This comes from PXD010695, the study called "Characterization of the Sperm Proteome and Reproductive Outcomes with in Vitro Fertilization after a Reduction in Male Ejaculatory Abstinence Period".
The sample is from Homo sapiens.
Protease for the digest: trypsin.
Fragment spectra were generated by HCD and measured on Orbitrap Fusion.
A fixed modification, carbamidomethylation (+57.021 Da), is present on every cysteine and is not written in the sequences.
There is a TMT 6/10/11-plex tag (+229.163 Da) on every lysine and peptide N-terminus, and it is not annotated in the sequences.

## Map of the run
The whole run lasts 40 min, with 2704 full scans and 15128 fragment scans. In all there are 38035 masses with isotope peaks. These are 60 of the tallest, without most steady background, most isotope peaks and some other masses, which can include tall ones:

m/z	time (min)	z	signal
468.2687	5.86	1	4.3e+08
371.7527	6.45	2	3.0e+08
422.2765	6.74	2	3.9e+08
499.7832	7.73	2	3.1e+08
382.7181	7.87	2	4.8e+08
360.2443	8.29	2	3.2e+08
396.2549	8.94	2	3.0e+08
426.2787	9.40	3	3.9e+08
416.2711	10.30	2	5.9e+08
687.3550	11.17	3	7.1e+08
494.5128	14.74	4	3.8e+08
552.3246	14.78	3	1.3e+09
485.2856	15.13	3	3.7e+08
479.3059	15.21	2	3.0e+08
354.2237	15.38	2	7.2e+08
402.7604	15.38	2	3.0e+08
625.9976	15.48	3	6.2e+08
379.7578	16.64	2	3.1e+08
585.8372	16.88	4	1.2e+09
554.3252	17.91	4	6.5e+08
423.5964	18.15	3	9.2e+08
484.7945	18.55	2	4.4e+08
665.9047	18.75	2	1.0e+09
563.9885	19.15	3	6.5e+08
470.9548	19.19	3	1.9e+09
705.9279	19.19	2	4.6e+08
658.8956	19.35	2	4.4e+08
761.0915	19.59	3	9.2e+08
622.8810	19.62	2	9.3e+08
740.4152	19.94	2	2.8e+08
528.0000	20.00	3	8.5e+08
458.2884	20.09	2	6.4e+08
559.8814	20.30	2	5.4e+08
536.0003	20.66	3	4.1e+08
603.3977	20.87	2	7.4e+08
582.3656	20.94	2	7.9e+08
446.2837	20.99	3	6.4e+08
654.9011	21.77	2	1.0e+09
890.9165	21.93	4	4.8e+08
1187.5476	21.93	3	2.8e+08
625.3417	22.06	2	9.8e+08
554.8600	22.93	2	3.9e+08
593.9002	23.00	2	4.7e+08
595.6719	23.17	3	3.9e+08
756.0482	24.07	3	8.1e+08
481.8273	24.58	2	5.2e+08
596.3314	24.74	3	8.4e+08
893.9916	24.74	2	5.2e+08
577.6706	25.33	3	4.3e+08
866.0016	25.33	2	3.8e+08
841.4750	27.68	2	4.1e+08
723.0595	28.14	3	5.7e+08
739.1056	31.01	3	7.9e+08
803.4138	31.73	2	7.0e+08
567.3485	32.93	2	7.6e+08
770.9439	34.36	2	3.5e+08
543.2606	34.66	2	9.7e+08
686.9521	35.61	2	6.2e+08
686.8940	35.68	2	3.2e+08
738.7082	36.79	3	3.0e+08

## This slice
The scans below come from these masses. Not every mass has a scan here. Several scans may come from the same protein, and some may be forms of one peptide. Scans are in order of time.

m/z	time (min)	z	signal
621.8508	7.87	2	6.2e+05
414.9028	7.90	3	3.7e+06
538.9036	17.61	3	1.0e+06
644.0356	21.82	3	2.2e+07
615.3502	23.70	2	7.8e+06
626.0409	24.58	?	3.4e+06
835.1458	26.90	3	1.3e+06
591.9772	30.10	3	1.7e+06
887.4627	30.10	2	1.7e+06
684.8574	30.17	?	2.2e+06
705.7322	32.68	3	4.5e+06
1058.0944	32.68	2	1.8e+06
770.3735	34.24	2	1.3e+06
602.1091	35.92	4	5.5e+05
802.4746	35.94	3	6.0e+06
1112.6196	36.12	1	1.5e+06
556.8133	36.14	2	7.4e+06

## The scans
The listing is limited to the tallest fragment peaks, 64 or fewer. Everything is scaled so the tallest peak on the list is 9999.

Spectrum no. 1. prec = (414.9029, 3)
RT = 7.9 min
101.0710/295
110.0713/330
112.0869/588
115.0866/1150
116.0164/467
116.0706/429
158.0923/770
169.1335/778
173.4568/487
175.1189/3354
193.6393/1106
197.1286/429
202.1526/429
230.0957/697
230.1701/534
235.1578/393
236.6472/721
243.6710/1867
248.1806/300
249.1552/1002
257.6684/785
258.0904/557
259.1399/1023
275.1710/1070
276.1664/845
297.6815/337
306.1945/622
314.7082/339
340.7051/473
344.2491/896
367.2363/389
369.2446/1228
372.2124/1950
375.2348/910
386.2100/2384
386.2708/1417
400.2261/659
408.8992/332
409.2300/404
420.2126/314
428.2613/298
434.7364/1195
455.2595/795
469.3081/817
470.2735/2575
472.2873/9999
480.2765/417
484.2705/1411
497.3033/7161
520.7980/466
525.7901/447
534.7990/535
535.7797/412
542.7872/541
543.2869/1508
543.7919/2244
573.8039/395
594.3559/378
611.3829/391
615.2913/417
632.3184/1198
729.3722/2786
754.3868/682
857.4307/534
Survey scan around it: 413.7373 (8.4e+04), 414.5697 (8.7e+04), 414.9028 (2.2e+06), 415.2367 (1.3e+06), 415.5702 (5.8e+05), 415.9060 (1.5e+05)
Proposed sequence: RQPCPVTR (prob. 99%)
Source protein: Glyceraldehyde-3-phosphate dehydrogenase, testis-specific (GAPDHS, O14556)
Ions assigned: 175.1189 -> y1, 276.1664 -> y2, 375.2348 -> y3, 472.2873 -> y4, 236.6472 -> y4^2, 632.3184 -> y5, 729.3722 -> y6, 857.4307 -> y7, 386.2708 -> b1, 193.6393 -> b1^2, 257.6684 -> b2^2, 611.3829 -> b3, 306.1945 -> b3^2, 386.2100 -> b4^2, 434.7364 -> b5^2, 484.2705 -> b6^2, 534.7990 -> b7^2, 158.0923 -> y1-NH3, 259.1399 -> y2-NH3, 455.2595 -> y4-NH3, 615.2913 -> y5-NH3, 420.2126 -> y7-H2O^2, 497.3033 -> b2-NH3, 249.1552 -> b2-NH3^2, 594.3559 -> b3-NH3, 297.6815 -> b3-NH3^2, 754.3868 -> b4-NH3, 525.7901 -> b7-H2O^2, 408.8992 -> p-H2O^3, 409.2300 -> p-NH3^3, 169.1335 -> int. PV-CO, 197.1286 -> int. PV, 230.0957 -> int. PC-CO, 258.0904 -> int. PC, 101.0710 -> Q immonium, 112.0869 -> R-NH3 immonium, 230.1701 -> cleaved tag

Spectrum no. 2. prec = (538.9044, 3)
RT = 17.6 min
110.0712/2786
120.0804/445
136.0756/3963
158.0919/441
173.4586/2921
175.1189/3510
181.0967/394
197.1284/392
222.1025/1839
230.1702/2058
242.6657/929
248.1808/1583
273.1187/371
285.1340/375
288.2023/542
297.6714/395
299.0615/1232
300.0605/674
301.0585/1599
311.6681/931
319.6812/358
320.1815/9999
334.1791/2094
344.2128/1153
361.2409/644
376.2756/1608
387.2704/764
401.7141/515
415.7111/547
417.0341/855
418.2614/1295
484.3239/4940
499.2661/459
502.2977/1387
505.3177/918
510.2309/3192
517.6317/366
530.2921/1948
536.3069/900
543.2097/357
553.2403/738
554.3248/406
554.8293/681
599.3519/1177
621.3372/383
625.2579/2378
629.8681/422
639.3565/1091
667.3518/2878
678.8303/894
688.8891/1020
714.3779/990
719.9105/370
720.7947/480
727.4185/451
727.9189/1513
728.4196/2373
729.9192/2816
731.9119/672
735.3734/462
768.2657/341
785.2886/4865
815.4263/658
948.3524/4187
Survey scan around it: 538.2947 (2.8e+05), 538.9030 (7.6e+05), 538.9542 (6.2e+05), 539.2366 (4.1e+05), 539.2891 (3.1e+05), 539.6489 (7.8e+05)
Proposed sequence: NWHYCDGYDR (prob. 99%)
Source protein: MORN repeat-containing protein 5 (MORN5, Q5VZ52)
Ions assigned: 175.1189 -> y1, 510.2309 -> y4, 625.2579 -> y5, 785.2886 -> y6, 948.3524 -> y7, 543.2097 -> y8^2, 344.2128 -> b1, 530.2921 -> b2, 667.3518 -> b3, 334.1791 -> b3^2, 415.7111 -> b4^2, 553.2403 -> b6^2, 720.7947 -> b9^2, 158.0919 -> y1-NH3, 273.1187 -> y2-NH3, 768.2657 -> y6-NH3, 502.2977 -> a2, 639.3565 -> a3, 110.0712 -> H immonium, 136.0756 -> Y immonium, 230.1702 -> cleaved tag

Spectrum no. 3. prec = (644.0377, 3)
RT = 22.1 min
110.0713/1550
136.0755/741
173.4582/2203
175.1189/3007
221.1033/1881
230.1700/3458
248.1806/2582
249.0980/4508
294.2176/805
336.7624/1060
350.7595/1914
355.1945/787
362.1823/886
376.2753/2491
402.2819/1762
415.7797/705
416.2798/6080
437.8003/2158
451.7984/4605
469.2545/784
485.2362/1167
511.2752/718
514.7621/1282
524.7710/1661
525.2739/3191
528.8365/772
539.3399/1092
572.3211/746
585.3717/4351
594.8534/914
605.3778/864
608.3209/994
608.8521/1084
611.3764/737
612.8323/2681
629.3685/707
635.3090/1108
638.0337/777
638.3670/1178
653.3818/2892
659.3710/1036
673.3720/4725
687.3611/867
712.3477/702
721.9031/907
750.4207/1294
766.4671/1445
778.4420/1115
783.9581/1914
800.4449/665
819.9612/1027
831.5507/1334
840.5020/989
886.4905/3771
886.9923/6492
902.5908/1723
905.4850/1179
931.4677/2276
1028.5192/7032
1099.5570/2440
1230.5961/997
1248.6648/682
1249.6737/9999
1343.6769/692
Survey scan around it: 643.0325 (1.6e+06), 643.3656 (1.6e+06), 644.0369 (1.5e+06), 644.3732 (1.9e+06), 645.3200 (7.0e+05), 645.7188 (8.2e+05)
Proposed sequence: KLMAPGCEPLTVR (prob. 99%)
Source protein: L-fucose kinase (FCSK, Q8N0W3)
Ions assigned: 175.1189 -> y1, 585.3717 -> y5, 931.4677 -> y8, 1028.5192 -> y9, 514.7621 -> y9^2, 1099.5570 -> y10, 1230.5961 -> y11, 1343.6769 -> y12, 294.2176 -> b1^2, 350.7595 -> b2^2, 831.5507 -> b3, 416.2798 -> b3^2, 902.5908 -> b4, 451.7984 -> b4^2, 528.8365 -> b6^2, 608.8521 -> b7^2, 673.3720 -> b8^2, 721.9031 -> b9^2, 778.4420 -> b10^2, 819.9612 -> b11-H2O^2, 638.0337 -> p-H2O^3, 638.3670 -> p-NH3^3, 230.1700 -> cleaved tag

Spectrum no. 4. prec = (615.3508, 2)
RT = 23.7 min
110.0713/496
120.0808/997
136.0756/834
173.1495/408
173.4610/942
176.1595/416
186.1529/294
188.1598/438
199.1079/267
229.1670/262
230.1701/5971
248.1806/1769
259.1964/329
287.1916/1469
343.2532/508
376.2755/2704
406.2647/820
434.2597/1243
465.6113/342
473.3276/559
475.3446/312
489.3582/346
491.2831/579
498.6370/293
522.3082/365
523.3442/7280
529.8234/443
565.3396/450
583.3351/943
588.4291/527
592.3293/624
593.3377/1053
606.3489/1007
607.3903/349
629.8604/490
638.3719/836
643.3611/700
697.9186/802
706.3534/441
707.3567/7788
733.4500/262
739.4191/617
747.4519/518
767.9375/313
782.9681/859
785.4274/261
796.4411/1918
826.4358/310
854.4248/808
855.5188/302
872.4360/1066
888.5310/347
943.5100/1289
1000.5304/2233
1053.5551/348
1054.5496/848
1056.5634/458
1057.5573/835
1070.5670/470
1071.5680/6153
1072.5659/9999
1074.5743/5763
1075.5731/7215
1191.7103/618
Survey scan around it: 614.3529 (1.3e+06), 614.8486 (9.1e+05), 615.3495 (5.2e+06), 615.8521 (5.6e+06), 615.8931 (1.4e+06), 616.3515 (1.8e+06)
Proposed sequence: GFGTDFK (prob. 99%)
Source protein: Beta-hexosaminidase subunit beta (HEXB, P07686)
Ions assigned: 376.2755 -> y1, 523.3442 -> y2, 638.3719 -> y3, 739.4191 -> y4, 796.4411 -> y5, 943.5100 -> y6, 287.1916 -> b1, 434.2597 -> b2, 491.2831 -> b3, 592.3293 -> b4, 707.3567 -> b5, 854.4248 -> b6, 259.1964 -> a1, 406.2647 -> a2, 826.4358 -> a6, 606.3489 -> p-H2O^2, 120.0808 -> F immonium, 230.1701 -> cleaved tag
Apparently also in the isolation window: LNADVLK (2+, m/z 615.89): 489.3582 -> y2, 588.4291 -> y3, 643.3611 -> b4, 855.5188 -> b6, 888.5310 -> y6

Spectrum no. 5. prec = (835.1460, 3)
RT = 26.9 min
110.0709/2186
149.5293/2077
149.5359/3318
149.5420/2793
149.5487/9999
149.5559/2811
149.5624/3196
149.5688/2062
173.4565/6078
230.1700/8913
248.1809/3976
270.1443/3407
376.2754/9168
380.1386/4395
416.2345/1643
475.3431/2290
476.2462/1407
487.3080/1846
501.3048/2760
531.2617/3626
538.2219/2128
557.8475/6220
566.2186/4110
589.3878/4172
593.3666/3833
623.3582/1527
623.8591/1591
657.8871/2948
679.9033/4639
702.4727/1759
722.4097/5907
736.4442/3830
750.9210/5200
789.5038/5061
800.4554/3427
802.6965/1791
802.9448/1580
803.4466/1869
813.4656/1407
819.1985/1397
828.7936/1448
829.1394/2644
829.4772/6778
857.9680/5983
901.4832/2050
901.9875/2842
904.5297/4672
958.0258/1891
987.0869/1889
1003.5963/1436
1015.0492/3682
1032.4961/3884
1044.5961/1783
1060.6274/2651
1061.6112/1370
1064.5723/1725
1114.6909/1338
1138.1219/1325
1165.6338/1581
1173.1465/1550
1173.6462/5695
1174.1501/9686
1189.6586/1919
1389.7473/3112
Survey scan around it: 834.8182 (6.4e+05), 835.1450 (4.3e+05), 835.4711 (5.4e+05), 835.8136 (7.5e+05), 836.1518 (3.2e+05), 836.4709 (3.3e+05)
Proposed sequence: ADDKLIAEEGVDSLNVK (prob. 99%)
Source protein: Mitochondrial proton/calcium exchanger protein (LETM1, O95202)
Ions assigned: 376.2754 -> y1, 475.3431 -> y2, 589.3878 -> y3, 702.4727 -> y4, 789.5038 -> y5, 904.5297 -> y6, 1003.5963 -> y7, 1060.6274 -> y8, 1189.6586 -> y9, 1389.7473 -> y11, 987.0869 -> y14^2, 1044.5961 -> y15^2, 416.2345 -> b2, 531.2617 -> b3, 501.3048 -> b5^2, 1114.6909 -> b6, 557.8475 -> b6^2, 593.3666 -> b7^2, 657.8871 -> b8^2, 722.4097 -> b9^2, 750.9210 -> b10^2, 800.4554 -> b11^2, 857.9680 -> b12^2, 901.4832 -> b13^2, 958.0258 -> b14^2, 1015.0492 -> b15^2, 1064.5723 -> b16^2, 829.1394 -> p-H2O^3, 829.4772 -> p-NH3^3, 230.1700 -> cleaved tag, 901.9875 -> b13^2 13C

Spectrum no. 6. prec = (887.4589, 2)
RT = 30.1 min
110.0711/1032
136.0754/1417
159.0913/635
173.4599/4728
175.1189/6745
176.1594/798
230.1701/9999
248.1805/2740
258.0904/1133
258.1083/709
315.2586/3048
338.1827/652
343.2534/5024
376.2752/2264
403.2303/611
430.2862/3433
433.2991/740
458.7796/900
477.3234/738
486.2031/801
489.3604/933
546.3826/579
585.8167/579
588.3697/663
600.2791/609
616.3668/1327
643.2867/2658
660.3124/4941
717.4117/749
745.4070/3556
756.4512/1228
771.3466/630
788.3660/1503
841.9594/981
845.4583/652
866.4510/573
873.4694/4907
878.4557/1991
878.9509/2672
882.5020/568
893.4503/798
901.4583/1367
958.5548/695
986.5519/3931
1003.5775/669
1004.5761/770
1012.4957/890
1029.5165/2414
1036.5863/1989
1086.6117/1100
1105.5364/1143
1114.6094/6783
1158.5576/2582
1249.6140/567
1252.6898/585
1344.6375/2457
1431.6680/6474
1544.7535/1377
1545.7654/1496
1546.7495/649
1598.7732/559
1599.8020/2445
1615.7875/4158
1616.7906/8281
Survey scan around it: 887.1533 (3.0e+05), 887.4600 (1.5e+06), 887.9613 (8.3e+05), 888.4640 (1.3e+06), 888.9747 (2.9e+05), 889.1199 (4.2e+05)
Proposed sequence: LSWEQLQPCLDR (prob. 99%)
Source protein: L-fucose kinase (FCSK, Q8N0W3)
Ions assigned: 175.1189 -> y1, 403.2303 -> y3, 660.3124 -> y5, 788.3660 -> y6, 901.4583 -> y7, 1029.5165 -> y8, 1158.5576 -> y9, 1344.6375 -> y10, 1431.6680 -> y11, 343.2534 -> b1, 430.2862 -> b2, 616.3668 -> b3, 745.4070 -> b4, 873.4694 -> b5, 986.5519 -> b6, 1114.6094 -> b7, 1599.8020 -> b11, 643.2867 -> y5-NH3, 771.3466 -> y6-NH3, 1012.4957 -> y8-NH3, 315.2586 -> a1, 588.3697 -> a3, 717.4117 -> a4, 958.5548 -> a6, 1086.6117 -> a7, 878.4557 -> p-H2O^2, 878.9509 -> p-NH3^2, 258.0904 -> int. PC, 258.1083 -> int. EQ, 486.2031 -> int. PCLD, 159.0913 -> W immonium, 230.1701 -> cleaved tag

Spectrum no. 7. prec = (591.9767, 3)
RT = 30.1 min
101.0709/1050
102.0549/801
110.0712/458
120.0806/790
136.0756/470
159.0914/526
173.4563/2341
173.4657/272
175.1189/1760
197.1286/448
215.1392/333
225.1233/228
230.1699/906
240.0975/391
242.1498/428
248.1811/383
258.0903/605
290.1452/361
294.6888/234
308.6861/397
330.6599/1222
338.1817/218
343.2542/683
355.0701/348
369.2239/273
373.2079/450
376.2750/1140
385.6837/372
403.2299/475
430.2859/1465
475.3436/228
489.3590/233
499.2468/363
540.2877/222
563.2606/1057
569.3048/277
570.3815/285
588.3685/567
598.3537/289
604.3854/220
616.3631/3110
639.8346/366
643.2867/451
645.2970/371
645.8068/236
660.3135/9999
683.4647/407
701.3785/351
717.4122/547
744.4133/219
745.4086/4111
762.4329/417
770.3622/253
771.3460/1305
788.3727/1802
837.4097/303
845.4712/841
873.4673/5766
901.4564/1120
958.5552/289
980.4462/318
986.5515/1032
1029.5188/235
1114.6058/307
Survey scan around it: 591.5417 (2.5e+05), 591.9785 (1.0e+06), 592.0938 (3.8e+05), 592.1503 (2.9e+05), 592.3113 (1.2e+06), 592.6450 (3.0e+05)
Same neutral mass as scan 6, at another charge and at about the same time. Shared peaks include that scan's b6, b7, y1, y3, y5, y6, y7 and y8.
Proposed sequence: LSWEQLQPCLDR (prob. 99%)
Source protein: L-fucose kinase (FCSK, Q8N0W3)
Ions assigned: 175.1189 -> y1, 290.1452 -> y2, 403.2299 -> y3, 563.2606 -> y4, 660.3135 -> y5, 330.6599 -> y5^2, 788.3727 -> y6, 901.4564 -> y7, 1029.5188 -> y8, 343.2542 -> b1, 430.2859 -> b2, 616.3631 -> b3, 745.4086 -> b4, 873.4673 -> b5, 986.5515 -> b6, 1114.6058 -> b7, 643.2867 -> y5-NH3, 770.3622 -> y6-H2O, 771.3460 -> y6-NH3, 385.6837 -> y6-H2O^2, 598.3537 -> b3-H2O, 588.3685 -> a3, 717.4122 -> a4, 845.4712 -> a5, 958.5552 -> a6, 242.1498 -> int. QL, 258.0903 -> int. PC, 101.0709 -> Q immonium, 102.0549 -> E immonium, 159.0914 -> W immonium, 230.1699 -> cleaved tag

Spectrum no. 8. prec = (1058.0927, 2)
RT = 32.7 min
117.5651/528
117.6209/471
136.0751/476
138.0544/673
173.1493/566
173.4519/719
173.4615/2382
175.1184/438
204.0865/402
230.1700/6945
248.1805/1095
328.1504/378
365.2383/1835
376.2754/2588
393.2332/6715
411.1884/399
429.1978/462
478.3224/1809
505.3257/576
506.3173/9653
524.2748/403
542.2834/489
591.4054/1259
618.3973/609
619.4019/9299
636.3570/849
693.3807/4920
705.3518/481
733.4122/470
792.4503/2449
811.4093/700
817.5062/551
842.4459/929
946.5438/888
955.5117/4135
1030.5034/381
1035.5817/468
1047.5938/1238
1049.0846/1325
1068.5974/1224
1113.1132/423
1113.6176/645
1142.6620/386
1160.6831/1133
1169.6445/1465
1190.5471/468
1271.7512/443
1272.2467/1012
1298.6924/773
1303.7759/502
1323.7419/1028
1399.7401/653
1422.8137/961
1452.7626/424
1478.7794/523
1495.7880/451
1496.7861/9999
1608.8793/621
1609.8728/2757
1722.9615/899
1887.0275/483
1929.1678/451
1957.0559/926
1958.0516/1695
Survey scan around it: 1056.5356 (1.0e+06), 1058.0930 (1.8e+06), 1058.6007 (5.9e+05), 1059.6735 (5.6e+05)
Proposed sequence: YILPTETIYVGEMK (prob. 99%)
Source protein: MORN repeat-containing protein 5 (MORN5, Q5VZ52)
Ions assigned: 376.2754 -> y1, 636.3570 -> y3, 693.3807 -> y4, 792.4503 -> y5, 955.5117 -> y6, 1068.5974 -> y7, 1169.6445 -> y8, 1298.6924 -> y9, 1399.7401 -> y10, 1496.7861 -> y11, 1609.8728 -> y12, 1722.9615 -> y13, 393.2332 -> b1, 506.3173 -> b2, 619.4019 -> b3, 817.5062 -> b5, 946.5438 -> b6, 1047.5938 -> b7, 1160.6831 -> b8, 1323.7419 -> b9, 1422.8137 -> b10, 1608.8793 -> b12, 1478.7794 -> y11-H2O, 1142.6620 -> b8-H2O, 365.2383 -> a1, 478.3224 -> a2, 591.4054 -> a3, 1049.0846 -> p-H2O^2, 328.1504 -> int. PTE, 429.1978 -> int. PTET, 542.2834 -> int. PTETI, 136.0751 -> Y immonium, 230.1700 -> cleaved tag

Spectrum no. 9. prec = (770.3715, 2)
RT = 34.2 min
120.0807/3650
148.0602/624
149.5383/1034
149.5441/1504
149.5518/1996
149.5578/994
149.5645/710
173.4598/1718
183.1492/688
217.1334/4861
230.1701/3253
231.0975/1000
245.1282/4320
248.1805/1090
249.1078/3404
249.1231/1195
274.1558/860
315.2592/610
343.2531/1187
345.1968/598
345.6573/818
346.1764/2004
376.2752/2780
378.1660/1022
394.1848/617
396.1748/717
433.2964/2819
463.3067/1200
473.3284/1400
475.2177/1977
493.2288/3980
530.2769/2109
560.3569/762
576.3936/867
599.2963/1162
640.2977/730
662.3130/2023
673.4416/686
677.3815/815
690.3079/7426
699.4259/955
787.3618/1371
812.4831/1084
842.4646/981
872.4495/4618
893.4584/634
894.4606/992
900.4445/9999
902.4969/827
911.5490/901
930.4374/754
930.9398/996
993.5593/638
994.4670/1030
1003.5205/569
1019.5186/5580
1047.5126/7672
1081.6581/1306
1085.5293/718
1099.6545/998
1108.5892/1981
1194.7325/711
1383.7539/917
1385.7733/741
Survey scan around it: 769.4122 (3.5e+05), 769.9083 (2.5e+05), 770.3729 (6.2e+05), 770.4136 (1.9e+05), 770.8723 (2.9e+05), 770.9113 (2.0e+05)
Proposed sequence: DGQCPLFPFTE (prob. 99%)
Source protein: WAP four-disulfide core domain protein 8 (WFDC8, Q8IUA0)
Ions assigned: 148.0602 -> y1, 249.1078 -> y2, 396.1748 -> y3, 493.2288 -> y4, 640.2977 -> y5, 345.1968 -> b1, 530.2769 -> b3, 690.3079 -> b4, 787.3618 -> b5, 900.4445 -> b6, 1047.5126 -> b7, 231.0975 -> y2-H2O, 378.1660 -> y3-H2O, 475.2177 -> y4-H2O, 662.3130 -> a4, 872.4495 -> a6, 1019.5186 -> a7, 346.1764 -> int. PFT, 120.0807 -> F immonium, 230.1701 -> cleaved tag

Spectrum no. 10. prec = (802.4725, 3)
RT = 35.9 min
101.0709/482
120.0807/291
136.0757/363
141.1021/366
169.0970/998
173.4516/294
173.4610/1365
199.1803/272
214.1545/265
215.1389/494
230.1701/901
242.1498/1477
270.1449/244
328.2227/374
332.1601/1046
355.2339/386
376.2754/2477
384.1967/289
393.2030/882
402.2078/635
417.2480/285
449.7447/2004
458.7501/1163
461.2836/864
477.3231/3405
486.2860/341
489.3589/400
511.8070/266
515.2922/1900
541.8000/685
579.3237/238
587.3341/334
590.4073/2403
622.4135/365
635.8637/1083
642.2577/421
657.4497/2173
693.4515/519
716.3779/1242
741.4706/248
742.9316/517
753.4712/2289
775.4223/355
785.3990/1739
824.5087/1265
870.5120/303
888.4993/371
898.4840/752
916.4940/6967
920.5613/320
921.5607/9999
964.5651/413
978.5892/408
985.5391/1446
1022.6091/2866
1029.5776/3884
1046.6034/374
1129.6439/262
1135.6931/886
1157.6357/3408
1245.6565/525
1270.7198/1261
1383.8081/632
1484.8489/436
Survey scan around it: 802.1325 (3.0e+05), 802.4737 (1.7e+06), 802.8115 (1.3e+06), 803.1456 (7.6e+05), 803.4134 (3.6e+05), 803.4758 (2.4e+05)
Proposed sequence: QQTESLLQLLTPAYITK (prob. 99%)
Source protein: Sentrin-specific protease 8 (SENP8, Q96LD8)
Ions assigned: 376.2754 -> y1, 477.3231 -> y2, 590.4073 -> y3, 753.4712 -> y4, 824.5087 -> y5, 921.5607 -> y6, 461.2836 -> y6^2, 1022.6091 -> y7, 511.8070 -> y7^2, 1135.6931 -> y8, 486.2860 -> b2, 587.3341 -> b3, 716.3779 -> b4, 916.4940 -> b6, 1029.5776 -> b7, 1157.6357 -> b8, 1270.7198 -> b9, 1383.8081 -> b10, 1484.8489 -> b11, 785.3990 -> b5-H2O, 898.4840 -> b6-H2O, 888.4993 -> a6, 1129.6439 -> a8, 141.1021 -> int. PA-CO, 169.0970 -> int. PA, 214.1545 -> int. LQ-CO, 215.1389 -> int. LT, 242.1498 -> int. LQ, 270.1449 -> int. TPA, 328.2227 -> int. LLT, 332.1601 -> int. PAY, 355.2339 -> int. LLQ, 101.0709 -> Q immonium, 136.0757 -> Y immonium, 230.1701 -> cleaved tag

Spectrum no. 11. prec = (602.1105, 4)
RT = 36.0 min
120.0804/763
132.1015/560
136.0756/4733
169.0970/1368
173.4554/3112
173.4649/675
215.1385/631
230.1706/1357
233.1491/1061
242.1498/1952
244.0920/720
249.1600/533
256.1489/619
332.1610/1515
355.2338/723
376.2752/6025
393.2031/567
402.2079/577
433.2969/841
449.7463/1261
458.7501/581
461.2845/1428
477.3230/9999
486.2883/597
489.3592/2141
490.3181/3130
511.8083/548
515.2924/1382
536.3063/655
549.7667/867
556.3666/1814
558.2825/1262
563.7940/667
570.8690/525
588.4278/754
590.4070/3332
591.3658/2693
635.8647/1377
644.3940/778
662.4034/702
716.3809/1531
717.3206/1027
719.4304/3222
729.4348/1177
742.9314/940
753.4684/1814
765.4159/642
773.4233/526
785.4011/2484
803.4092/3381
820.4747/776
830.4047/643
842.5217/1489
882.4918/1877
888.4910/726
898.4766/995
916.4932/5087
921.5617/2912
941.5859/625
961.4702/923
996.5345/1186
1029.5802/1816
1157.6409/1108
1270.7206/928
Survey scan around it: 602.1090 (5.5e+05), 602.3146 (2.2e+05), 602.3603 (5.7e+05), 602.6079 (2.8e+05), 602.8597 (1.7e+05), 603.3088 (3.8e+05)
Same neutral mass as scan 10, in a different charge state and at about the same time. Shared peaks include that scan's b9, y1, y2, y3, y4, y6, y6^2 and y7^2.
Proposed sequence: QQTESLLQLLTPAYITK (prob. 90%)
Source protein: Sentrin-specific protease 8 (SENP8, Q96LD8)
Ions assigned: 376.2752 -> y1, 477.3230 -> y2, 590.4070 -> y3, 753.4684 -> y4, 921.5617 -> y6, 461.2845 -> y6^2, 511.8083 -> y7^2, 486.2883 -> b2, 716.3809 -> b4, 803.4092 -> b5, 916.4932 -> b6, 1029.5802 -> b7, 1157.6409 -> b8, 1270.7206 -> b9, 785.4011 -> b5-H2O, 898.4766 -> b6-H2O, 169.0970 -> int. PA, 215.1385 -> int. LT, 242.1498 -> int. LQ, 332.1610 -> int. PAY, 355.2338 -> int. LLQ, 136.0756 -> Y immonium, 230.1706 -> cleaved tag

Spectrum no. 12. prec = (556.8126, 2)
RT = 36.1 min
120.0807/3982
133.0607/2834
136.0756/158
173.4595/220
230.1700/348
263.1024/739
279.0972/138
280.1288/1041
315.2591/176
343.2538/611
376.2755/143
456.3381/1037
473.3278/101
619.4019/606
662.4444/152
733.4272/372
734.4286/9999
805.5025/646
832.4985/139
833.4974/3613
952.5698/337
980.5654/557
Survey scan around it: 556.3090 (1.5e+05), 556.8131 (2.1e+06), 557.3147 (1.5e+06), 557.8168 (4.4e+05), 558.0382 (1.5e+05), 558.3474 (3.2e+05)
Proposed sequence: LLYDVFN (prob. 99%)
Source protein: Actin-like protein 10 (ACTL10, Q5JWF8)
Ions assigned: 133.0607 -> y1, 280.1288 -> y2, 343.2538 -> b1, 456.3381 -> b2, 619.4019 -> b3, 734.4286 -> b4, 833.4974 -> b5, 980.5654 -> b6, 263.1024 -> y2-NH3, 315.2591 -> a1, 805.5025 -> a5, 952.5698 -> a6, 279.0972 -> int. YD, 120.0807 -> F immonium, 136.0756 -> Y immonium, 230.1700 -> cleaved tag

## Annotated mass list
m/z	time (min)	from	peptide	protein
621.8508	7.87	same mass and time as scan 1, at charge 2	RQPCPVTR	GAPDHS
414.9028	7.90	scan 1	RQPCPVTR	GAPDHS
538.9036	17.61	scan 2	NWHYCDGYDR	MORN5
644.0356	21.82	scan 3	KLMAPGCEPLTVR	FCSK
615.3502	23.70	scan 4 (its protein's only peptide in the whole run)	GFGTDFK	HEXB (rests on one peptide)
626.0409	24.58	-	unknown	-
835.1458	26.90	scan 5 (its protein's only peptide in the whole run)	ADDKLIAEEGVDSLNVK	LETM1 (rests on one peptide)
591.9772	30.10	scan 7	LSWEQLQPCLDR	FCSK
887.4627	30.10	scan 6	LSWEQLQPCLDR	FCSK
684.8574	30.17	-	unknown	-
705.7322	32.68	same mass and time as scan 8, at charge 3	YILPTETIYVGEMK	MORN5
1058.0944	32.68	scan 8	YILPTETIYVGEMK	MORN5
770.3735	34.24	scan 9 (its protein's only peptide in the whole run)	DGQCPLFPFTE	WFDC8 (rests on one peptide)
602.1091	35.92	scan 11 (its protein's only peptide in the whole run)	QQTESLLQLLTPAYITK	SENP8 (rests on one peptide)
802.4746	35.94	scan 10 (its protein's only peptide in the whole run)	QQTESLLQLLTPAYITK	SENP8 (rests on one peptide)
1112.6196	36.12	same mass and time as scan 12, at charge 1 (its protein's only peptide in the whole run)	LLYDVFN	ACTL10 (rests on one peptide)
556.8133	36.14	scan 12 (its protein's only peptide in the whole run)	LLYDVFN	ACTL10 (rests on one peptide)

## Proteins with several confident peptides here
- Scans 2 and 8: 2 peptides of MORN repeat-containing protein 5 (MORN5, Q5VZ52). These scans cover residues 23-36 and 80-89 of its 161 residues.
- Scans 3, 6 and 7: 2 peptides of L-fucose kinase (FCSK, Q8N0W3). These scans cover residues 528-539 and 994-1006 of its 1084 residues.